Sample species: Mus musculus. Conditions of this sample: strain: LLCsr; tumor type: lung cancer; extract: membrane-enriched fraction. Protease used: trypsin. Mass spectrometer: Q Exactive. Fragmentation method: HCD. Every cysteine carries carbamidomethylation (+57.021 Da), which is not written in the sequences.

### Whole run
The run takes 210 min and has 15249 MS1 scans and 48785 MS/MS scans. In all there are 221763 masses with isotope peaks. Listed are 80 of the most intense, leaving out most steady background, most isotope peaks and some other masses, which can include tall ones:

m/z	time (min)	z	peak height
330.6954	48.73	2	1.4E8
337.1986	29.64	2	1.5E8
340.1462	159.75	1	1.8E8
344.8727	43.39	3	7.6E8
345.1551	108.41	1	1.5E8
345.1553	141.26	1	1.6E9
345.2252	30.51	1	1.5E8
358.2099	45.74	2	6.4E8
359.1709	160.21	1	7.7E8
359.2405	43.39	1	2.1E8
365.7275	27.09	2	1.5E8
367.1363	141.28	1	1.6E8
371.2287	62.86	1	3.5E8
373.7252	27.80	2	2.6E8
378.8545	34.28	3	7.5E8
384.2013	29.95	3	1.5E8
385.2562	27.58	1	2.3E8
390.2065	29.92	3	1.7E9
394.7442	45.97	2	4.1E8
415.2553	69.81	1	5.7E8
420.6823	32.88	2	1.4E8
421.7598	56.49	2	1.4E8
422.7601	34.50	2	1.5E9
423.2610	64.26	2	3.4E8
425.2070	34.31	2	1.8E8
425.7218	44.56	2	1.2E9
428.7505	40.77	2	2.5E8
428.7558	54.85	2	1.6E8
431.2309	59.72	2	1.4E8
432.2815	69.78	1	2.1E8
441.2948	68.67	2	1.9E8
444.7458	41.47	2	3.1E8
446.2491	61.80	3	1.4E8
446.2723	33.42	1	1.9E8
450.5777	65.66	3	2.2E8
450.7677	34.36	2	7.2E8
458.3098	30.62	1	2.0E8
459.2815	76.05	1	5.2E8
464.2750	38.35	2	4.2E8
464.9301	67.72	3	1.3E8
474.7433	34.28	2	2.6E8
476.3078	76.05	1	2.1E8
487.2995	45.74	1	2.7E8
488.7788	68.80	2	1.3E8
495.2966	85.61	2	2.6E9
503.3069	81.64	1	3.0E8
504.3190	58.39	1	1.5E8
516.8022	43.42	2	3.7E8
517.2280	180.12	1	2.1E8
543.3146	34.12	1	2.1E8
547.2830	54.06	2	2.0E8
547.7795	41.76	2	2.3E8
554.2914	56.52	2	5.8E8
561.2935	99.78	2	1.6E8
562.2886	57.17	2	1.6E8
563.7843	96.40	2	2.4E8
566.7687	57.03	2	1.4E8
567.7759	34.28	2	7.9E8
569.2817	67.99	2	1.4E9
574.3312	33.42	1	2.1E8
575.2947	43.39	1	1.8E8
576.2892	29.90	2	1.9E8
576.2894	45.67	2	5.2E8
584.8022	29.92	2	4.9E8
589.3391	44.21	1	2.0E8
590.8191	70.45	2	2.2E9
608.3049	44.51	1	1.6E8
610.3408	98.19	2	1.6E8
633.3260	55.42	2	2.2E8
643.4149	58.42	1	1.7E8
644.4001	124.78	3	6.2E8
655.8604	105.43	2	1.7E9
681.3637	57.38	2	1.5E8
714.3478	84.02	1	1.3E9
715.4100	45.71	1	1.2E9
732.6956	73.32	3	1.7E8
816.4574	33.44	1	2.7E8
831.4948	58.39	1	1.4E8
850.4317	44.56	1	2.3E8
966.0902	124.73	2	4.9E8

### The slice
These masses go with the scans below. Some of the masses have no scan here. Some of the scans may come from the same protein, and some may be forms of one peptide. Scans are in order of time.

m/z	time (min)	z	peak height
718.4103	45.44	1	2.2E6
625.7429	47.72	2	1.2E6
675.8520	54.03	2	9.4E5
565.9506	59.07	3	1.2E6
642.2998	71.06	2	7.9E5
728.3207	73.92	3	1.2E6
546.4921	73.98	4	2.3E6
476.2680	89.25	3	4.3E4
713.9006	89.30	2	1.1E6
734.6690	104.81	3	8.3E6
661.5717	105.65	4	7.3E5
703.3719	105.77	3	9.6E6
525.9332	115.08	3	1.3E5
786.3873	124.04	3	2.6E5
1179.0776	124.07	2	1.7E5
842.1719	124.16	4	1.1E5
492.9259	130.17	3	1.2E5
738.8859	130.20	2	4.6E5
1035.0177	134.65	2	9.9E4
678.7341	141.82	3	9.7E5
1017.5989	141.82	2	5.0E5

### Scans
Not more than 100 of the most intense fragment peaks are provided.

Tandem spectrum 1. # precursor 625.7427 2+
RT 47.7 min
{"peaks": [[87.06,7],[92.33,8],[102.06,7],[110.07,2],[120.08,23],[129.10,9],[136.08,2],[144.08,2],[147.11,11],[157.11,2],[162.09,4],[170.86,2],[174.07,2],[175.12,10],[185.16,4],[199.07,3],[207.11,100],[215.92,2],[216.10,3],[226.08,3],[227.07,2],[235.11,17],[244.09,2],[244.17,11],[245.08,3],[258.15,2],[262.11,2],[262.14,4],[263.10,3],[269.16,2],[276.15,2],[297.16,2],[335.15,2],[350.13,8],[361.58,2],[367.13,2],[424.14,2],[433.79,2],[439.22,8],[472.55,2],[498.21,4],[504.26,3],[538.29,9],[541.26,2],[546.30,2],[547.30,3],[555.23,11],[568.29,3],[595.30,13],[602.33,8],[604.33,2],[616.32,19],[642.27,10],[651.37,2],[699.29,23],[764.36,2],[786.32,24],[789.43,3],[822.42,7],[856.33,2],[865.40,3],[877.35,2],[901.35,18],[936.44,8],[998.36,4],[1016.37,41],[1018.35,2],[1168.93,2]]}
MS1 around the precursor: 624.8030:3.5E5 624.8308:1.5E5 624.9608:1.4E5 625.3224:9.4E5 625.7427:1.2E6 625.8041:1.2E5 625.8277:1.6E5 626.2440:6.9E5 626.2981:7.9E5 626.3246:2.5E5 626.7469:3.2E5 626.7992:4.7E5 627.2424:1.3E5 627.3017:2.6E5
Proposed sequence: SFDDSGSGYCR
Estimated probability: 0.99
From: Fatty acid synthase (Fasn, P19096)
Explained peaks:
ion	m/z
y1	175.12
y2	335.15
y3	498.21
y4	555.23
y5	642.27
y6	699.29
y7	786.32
y8	901.35
y9	1016.37
b2	235.11
b3	350.13
y1-H2O	157.11
y9-H2O	998.36
a2	207.11
FD internal	263.10
imm F	120.08
imm Y	136.08

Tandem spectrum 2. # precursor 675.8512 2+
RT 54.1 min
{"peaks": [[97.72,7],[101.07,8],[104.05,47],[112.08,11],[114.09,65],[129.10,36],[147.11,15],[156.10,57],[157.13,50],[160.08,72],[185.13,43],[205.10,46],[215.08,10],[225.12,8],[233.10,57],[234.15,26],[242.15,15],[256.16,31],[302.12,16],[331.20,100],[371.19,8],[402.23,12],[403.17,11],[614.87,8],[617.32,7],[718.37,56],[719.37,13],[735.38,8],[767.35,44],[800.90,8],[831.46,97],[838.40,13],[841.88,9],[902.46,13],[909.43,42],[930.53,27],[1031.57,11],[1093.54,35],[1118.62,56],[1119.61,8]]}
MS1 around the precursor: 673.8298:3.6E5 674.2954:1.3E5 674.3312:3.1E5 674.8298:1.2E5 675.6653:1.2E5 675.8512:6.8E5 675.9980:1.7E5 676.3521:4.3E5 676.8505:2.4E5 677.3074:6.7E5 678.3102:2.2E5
Proposed sequence: MTSTVLTNTAPSK
Estimated probability: 0.99
From: Mitochondrial antiviral-signaling protein (Mavs, Q8VCF0)
Explained peaks:
ion	m/z
y1	147.11
y2	234.15
y3	331.20
y4	402.23
y6	617.32
y7	718.37
y8	831.46
y9	930.53
y10	1031.57
y11	1118.62
b2	233.10
y1-H2O	129.10
b2-H2O	215.08
b3-H2O	302.12
b4-H2O	403.17
a2	205.10
imm M	104.05

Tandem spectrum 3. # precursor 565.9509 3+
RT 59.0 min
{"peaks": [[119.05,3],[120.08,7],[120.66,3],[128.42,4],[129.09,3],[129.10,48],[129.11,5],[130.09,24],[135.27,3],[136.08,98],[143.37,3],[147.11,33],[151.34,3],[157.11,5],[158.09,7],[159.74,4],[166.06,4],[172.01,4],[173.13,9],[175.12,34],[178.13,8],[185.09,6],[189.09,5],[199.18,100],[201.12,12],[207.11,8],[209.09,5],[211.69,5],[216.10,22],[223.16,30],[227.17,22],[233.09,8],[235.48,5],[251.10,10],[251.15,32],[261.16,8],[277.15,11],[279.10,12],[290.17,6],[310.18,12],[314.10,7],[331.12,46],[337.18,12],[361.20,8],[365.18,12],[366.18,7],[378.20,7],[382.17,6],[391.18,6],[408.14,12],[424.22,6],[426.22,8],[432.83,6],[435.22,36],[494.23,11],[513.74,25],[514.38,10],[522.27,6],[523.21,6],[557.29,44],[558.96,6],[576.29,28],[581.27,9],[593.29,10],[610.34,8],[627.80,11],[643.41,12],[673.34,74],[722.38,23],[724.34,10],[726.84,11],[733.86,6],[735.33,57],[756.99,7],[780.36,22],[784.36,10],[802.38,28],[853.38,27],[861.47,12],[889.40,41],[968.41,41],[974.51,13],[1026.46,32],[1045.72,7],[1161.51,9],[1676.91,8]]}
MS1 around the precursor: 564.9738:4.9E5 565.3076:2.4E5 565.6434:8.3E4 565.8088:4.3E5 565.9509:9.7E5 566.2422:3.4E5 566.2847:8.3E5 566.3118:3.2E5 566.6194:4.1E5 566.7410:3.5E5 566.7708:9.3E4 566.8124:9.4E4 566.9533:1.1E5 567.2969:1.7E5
Proposed sequence: LISQDIHSNTYNYK
Estimated probability: 0.99
From: 60S ribosomal export protein NMD3 (Nmd3, Q99L48)
Explained peaks:
ion	m/z
y1	147.11
y2	310.18
y3	424.22
y6	802.38
y7	889.40
y8	1026.46
y8^2+	513.74
y10^2+	627.80
y12^2+	735.33
b2	227.17
b5	557.29
y1-H2O	129.10
y1-NH3	130.09
y6-H2O	784.36
y12-NH3^2+	726.84
a2	199.18
SQD internal	331.12
DIH internal	366.18
QDIH internal	494.23
imm Y	136.08
Likely co-fragmented peptide: YDEMVESMK/2 at m/z 566.24, with b2 279.10, y3 365.18, b3 408.14, y5 593.29, y6 724.34, y7 853.38, y8 968.41

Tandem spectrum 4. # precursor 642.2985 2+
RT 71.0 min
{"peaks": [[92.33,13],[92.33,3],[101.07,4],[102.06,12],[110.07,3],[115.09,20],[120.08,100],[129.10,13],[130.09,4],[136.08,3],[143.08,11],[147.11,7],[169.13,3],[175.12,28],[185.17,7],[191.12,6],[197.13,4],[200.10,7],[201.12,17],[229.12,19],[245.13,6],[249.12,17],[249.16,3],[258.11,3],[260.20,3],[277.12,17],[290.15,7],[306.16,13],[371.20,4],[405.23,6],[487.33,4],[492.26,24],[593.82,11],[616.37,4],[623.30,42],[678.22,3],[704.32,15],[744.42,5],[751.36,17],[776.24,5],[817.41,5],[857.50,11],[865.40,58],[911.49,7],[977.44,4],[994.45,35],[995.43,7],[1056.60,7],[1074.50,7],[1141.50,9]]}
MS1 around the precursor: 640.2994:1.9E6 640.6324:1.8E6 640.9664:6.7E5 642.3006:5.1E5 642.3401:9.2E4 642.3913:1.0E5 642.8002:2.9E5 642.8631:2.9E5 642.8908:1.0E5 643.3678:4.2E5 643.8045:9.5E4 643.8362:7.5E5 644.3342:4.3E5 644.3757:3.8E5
Proposed sequence: AAFENQMSVMR
Estimated probability: 0.99
From: Phosphatidylinositol 4-kinase type 2-beta (Pi4k2b, Q8CBQ5)
Explained peaks:
ion	m/z
y1	175.12
y2	306.16
y3	405.23
y4	492.26
y5	623.30
y6	751.36
y7	865.40
y8	994.45
y9	1141.50
b2	143.08
b3	290.15
a2	115.09
FE-CO internal	249.12
FE internal	277.12
imm Q	101.07
imm E	102.06
imm F	120.08
Likely co-fragmented peptide: VEAQLQELQVK/2 at m/z 642.86, with y1 147.11, b2 229.12, y4 487.33, y5 616.37, y6 744.42, y7 857.50, y9 1056.60

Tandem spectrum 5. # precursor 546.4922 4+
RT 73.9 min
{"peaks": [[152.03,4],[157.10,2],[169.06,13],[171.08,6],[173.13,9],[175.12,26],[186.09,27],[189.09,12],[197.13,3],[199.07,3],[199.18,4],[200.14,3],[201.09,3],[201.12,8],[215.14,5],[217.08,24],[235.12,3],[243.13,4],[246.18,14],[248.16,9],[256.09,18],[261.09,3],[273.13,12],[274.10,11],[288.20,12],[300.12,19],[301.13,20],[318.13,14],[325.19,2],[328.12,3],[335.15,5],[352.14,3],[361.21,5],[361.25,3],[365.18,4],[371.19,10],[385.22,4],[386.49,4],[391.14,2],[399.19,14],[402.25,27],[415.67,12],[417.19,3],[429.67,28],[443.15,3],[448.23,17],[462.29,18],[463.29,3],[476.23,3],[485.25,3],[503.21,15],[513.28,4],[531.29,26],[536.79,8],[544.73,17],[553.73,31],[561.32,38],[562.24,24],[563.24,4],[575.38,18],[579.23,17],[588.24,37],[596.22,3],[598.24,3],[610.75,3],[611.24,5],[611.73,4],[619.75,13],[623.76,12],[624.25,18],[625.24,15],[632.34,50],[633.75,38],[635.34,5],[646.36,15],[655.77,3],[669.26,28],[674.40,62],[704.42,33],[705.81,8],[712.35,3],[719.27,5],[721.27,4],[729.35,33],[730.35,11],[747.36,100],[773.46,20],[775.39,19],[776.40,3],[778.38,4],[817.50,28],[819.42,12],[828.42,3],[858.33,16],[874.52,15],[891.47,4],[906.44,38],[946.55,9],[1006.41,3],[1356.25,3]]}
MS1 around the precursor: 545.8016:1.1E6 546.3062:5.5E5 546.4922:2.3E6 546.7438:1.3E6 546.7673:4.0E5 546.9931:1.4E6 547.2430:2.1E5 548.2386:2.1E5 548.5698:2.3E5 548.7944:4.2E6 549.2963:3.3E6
Proposed sequence: HYCYPHFTCAVDTENIR
Estimated probability: 0.99
From: Guanine nucleotide-binding protein G(s) subunit alpha isoforms XLas (Gnas, Q6R0H7) (or a close relative)
Explained peaks:
ion	m/z
y1	175.12
y2	288.20
y3	402.25
y4	531.29
y5	632.34
y6	747.36
b2	301.13
b6	858.33
b6^2+	429.67
b7^2+	503.21
b8^2+	553.73
b9^2+	633.75
b10^2+	669.26
y3-NH3	385.22
y4-H2O	513.28
y6-H2O	729.35
y6-H2O^2+	365.18
y7-H2O	828.42
b3-H2O	443.15
b5-H2O^2+	352.14
b8-H2O^2+	544.73
a2	273.13
Likely co-fragmented peptide: TDTVIILCR/2 at m/z 545.80, with b2 217.08, b3 318.13, y2 335.15, y3 448.23, y4 561.32, y5 674.40, y7 874.52

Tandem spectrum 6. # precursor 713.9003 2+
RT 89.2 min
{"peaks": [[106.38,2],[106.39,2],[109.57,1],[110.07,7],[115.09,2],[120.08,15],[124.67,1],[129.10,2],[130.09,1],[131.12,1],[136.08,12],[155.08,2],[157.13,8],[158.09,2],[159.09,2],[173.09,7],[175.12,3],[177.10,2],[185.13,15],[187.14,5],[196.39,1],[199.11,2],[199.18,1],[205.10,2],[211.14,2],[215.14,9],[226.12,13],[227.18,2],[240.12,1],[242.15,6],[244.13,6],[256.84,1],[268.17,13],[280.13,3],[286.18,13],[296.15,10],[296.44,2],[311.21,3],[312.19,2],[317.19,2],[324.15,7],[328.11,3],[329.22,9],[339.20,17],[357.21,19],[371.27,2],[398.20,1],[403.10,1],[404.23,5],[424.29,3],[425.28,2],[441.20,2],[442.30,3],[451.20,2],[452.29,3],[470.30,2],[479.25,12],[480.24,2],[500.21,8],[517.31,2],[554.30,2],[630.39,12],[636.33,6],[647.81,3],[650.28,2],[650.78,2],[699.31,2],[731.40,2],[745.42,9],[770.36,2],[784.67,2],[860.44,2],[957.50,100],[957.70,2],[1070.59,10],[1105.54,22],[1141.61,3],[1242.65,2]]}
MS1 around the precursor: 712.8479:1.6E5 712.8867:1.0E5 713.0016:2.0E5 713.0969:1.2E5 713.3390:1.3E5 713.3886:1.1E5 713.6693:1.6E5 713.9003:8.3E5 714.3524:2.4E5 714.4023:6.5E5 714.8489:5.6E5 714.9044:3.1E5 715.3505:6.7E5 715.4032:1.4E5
Proposed sequence: IATALPDDIITQR
Estimated probability: 0.99
From: DnaJ homolog subfamily C member 1 (Dnajc1, Q61712)
Explained peaks:
ion	m/z
y1	175.12
y3	404.23
y4	517.31
y5	630.39
y6	745.42
y7	860.44
y8	957.50
y8^2+	479.25
y9	1070.59
y10	1141.61
y11	1242.65
b2	185.13
b3	286.18
b4	357.21
b5	470.30
y1-NH3	158.09
b3-H2O	268.17
b4-H2O	339.20
b5-H2O	452.29
a2	157.13
a4	329.22
a5	442.30
AT-H2O internal	155.08
AT internal	173.09
IT-CO internal	187.14
II-CO internal	199.18
LP internal	211.14
IT internal	215.14
ATA-H2O internal	226.12
II internal	227.18
ATA internal	244.13
PDD internal	328.11
LPDD internal	441.20

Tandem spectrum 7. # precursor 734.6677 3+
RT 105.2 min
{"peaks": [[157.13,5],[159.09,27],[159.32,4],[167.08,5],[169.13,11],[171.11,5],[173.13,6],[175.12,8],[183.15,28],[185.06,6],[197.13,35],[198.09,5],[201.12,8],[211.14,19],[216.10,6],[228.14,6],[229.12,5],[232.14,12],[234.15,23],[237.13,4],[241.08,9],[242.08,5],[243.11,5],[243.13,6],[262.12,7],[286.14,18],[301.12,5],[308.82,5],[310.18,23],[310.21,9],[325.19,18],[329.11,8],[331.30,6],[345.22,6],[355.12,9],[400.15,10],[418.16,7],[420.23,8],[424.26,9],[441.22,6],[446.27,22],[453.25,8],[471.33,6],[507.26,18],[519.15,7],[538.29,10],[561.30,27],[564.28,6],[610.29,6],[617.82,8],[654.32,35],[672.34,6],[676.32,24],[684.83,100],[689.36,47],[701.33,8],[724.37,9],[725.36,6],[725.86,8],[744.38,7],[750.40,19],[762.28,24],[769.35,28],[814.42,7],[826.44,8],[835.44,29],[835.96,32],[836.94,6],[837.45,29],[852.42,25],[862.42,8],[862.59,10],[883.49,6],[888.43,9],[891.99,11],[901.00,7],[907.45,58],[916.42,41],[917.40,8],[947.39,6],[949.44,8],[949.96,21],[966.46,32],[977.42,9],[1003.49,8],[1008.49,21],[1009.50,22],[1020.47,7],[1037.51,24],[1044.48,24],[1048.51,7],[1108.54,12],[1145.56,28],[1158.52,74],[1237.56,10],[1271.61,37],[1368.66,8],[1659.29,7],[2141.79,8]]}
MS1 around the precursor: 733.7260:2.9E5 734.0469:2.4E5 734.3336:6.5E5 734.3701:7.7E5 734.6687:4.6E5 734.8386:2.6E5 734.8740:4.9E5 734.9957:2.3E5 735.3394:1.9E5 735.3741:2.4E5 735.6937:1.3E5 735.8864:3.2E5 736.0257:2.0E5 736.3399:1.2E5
Proposed sequence: no reliable match

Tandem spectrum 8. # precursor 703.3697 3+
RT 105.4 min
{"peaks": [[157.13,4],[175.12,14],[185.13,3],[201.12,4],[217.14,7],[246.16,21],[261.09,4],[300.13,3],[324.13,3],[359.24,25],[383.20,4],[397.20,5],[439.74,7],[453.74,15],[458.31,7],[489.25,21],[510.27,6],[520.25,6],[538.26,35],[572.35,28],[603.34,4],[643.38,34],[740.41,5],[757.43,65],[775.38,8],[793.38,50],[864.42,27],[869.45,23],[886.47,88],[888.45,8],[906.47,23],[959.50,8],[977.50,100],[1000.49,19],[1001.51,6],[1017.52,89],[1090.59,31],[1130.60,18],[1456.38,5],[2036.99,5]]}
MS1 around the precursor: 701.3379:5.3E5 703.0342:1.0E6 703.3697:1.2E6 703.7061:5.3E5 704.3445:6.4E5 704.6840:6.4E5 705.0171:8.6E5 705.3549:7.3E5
Proposed sequence: no peptide assigned

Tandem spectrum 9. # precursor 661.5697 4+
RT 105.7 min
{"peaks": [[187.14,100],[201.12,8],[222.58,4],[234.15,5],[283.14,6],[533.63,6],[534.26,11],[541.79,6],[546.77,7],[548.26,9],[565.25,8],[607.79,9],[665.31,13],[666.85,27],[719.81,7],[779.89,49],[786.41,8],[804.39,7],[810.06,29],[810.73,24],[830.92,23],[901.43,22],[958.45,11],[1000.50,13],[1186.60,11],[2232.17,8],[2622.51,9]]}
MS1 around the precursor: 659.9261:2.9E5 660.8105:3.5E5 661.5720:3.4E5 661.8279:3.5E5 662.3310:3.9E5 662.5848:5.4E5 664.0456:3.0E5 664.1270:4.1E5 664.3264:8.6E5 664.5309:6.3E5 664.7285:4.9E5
Proposed sequence: not identified

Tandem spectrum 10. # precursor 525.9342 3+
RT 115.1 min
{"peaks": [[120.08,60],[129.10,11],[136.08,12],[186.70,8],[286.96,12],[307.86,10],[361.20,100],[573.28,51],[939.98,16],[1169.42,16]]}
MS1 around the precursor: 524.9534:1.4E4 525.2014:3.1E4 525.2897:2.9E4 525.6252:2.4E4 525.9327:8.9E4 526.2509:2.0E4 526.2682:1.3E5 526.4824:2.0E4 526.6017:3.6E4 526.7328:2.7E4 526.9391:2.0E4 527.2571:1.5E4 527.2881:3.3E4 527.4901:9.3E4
Proposed sequence: YDDVLINGLPDWR
Estimated probability: 0.60
From: DnaJ homolog subfamily C member 1 (Dnajc1, Q61712), if the peptide is right
Explained peaks:
ion	m/z
y2	361.20
y4	573.28
imm Y	136.08

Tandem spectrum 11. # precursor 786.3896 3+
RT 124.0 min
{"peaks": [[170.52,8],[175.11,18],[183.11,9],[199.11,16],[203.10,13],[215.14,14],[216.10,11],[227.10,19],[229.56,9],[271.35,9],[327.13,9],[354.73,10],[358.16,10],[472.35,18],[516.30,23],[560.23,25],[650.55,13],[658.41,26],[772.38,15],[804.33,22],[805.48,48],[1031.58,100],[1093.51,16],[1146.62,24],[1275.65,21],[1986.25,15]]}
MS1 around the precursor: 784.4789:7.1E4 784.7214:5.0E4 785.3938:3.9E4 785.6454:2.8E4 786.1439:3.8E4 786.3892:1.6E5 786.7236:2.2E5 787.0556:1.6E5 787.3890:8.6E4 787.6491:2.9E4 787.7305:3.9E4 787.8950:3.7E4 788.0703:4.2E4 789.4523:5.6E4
Proposed sequence: TTSSETNTFLEDPEFADIVLK
Estimated probability: 0.90
From: Phosphatidylinositol 4-kinase type 2-beta (Pi4k2b, Q8CBQ5)
Explained peaks:
ion	m/z
y4	472.35
y6	658.41
y7	805.48
y9	1031.58
y9^2+	516.30
y10	1146.62
y11	1275.65
b2	203.10
b8-H2O	804.33
a2	175.11
PE-CO internal	199.11
TN internal	216.10
PE internal	227.10
LED internal	358.16

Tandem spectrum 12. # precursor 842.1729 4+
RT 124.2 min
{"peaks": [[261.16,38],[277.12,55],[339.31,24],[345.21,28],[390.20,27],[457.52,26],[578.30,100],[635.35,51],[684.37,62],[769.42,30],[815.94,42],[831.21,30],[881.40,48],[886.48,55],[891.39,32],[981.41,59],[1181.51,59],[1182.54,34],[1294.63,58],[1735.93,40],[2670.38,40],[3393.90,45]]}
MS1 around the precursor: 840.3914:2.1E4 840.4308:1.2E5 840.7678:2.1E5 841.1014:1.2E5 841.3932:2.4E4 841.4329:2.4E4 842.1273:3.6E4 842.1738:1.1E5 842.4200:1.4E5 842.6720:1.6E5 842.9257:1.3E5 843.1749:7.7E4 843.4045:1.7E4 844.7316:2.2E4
Proposed sequence: THLGHLLNPGDLVLGFDLANCNLNDEYVNK
Estimated probability: 0.60
From: 60S ribosomal export protein NMD3 (Nmd3, Q99L48), if the peptide is right
Explained peaks:
ion	m/z
y2	261.16
y7	881.40
b8	886.48
b11^2+	578.30
b13^2+	684.37
b15^2+	769.42

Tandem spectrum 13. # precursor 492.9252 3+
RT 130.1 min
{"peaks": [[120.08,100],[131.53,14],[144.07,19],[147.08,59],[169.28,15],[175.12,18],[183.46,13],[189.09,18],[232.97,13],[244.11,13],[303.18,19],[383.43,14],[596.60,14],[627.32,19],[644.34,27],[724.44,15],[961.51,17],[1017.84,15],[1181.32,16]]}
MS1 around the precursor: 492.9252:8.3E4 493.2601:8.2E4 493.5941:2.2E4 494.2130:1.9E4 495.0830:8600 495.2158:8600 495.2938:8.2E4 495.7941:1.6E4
Proposed sequence: DTLWGLFNNLQR
Estimated probability: 0.90
From: Mitochondrial antiviral-signaling protein (Mavs, Q8VCF0)
Explained peaks:
ion	m/z
y1	175.12
y2	303.18
y5	644.34
y8	961.51
y5-NH3	627.32
a2	189.09
WG internal	244.11
imm F	120.08

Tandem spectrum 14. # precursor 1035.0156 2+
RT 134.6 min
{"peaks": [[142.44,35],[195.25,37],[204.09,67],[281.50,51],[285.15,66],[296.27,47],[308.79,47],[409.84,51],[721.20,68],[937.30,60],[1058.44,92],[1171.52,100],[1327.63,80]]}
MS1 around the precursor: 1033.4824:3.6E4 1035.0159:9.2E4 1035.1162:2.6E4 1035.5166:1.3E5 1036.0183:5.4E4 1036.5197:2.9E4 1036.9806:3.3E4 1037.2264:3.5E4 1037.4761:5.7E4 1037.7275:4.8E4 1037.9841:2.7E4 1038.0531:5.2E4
Proposed sequence: NGLLSSGIGVISFMQSDMGR
Estimated probability: 0.60
From: Transmembrane protein 160 (Tmem160, Q9D938), if the peptide is right
Explained peaks:
ion	m/z
y9	1058.44
y10	1171.52
y12	1327.63
b3	285.15

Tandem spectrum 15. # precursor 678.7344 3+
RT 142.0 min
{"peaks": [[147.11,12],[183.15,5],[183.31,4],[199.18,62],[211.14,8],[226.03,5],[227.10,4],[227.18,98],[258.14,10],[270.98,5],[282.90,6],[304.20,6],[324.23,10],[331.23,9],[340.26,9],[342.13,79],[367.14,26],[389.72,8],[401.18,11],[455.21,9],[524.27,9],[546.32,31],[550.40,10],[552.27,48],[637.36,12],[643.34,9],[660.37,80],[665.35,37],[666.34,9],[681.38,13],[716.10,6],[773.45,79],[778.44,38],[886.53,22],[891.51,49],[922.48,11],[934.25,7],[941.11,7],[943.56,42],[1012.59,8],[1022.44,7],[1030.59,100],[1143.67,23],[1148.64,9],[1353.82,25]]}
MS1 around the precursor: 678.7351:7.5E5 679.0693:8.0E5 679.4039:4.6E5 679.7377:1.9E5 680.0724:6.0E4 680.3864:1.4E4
Proposed sequence: LLLPEDPLISGLLNSQALK
Estimated probability: 0.99
From: Fatty acid synthase (Fasn, P19096)
Explained peaks:
ion	m/z
y1	147.11
y3	331.23
y5	546.32
y6	660.37
y7	773.45
y8	886.53
y9	943.56
y10	1030.59
y11	1143.67
y13	1353.82
b2	227.18
b3	340.26
b6	681.38
b7	778.44
b8	891.51
b11	1148.64
y6-NH3	643.34
y10-H2O	1012.59
a2	199.18
LP-CO internal	183.15
LP internal	211.14
PE internal	227.10
ISG internal	258.14
LLP internal	324.23
PED internal	342.13
NSQA internal	401.18
LPED internal	455.21
PEDPL internal	552.27
PEDPLI internal	665.35

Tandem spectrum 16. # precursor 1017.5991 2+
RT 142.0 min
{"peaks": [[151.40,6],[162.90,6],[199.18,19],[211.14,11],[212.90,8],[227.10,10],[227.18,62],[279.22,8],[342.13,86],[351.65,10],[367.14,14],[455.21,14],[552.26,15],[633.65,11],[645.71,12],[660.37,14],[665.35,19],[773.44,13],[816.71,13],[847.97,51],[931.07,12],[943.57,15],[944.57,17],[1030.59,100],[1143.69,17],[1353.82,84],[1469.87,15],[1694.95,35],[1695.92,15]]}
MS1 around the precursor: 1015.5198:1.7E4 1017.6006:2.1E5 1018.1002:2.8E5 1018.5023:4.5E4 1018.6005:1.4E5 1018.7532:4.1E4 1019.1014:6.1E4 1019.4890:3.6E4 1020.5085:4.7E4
The same neutral mass as scan 15, at another charge and at about the same time. The peaks in common include scan 15's b2, y6, y7, y9, y10 and y13.
Proposed sequence: LLLPEDPLISGLLNSQALK
Estimated probability: 0.90
From: Fatty acid synthase (Fasn, P19096)
Explained peaks:
ion	m/z
y6	660.37
y7	773.44
y9	943.57
y10	1030.59
y11	1143.69
y13	1353.82
y16	1694.95
y16^2+	847.97
b2	227.18
a2	199.18
LP internal	211.14
PE internal	227.10
PED internal	342.13
LPED internal	455.21
PEDPLI internal	665.35
y9 iso1	944.57

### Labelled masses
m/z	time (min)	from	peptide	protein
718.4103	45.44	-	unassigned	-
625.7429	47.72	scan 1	SFDDSGSGYCR	Fasn
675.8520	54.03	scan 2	MTSTVLTNTAPSK	Mavs
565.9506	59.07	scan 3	LISQDIHSNTYNYK	Nmd3
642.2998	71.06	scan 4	AAFENQMSVMR	Pi4k2b
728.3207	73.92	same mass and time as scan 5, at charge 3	HYCYPHFTCAVDTENIR	Gnas (or a close relative)
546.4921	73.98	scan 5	HYCYPHFTCAVDTENIR	Gnas (or a close relative)
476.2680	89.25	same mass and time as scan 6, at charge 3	IATALPDDIITQR	Dnajc1
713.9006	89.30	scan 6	IATALPDDIITQR	Dnajc1
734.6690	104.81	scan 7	unassigned	-
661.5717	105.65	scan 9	unassigned	-
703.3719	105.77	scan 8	unassigned	-
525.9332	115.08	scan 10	YDDVLINGLPDWR (uncertain)	Dnajc1, if the peptide is right
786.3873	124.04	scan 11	TTSSETNTFLEDPEFADIVLK	Pi4k2b
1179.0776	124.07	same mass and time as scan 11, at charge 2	TTSSETNTFLEDPEFADIVLK	Pi4k2b
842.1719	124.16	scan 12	THLGHLLNPGDLVLGFDLANCNLNDEYVNK (uncertain)	Nmd3, if the peptide is right
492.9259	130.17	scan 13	DTLWGLFNNLQR	Mavs
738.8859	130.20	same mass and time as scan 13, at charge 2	DTLWGLFNNLQR	Mavs
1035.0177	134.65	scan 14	NGLLSSGIGVISFMQSDMGR (uncertain)	Tmem160, if the peptide is right
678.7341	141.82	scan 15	LLLPEDPLISGLLNSQALK	Fasn
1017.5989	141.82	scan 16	LLLPEDPLISGLLNSQALK	Fasn

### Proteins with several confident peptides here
- Scans 1, 15 and 16: 2 peptides of Fatty acid synthase (Fasn, P19096). These scans cover residues 214-224 and 1202-1220 of its 2504 residues.
- Scans 2 and 13: 2 peptides of Mitochondrial antiviral-signaling protein (Mavs, Q8VCF0). These scans cover residues 53-64 and 313-325 of its 503 residues.
- Scans 4 and 11: 2 peptides of Phosphatidylinositol 4-kinase type 2-beta (Pi4k2b, Q8CBQ5). These scans cover residues 80-100 and 400-410 of its 469 residues.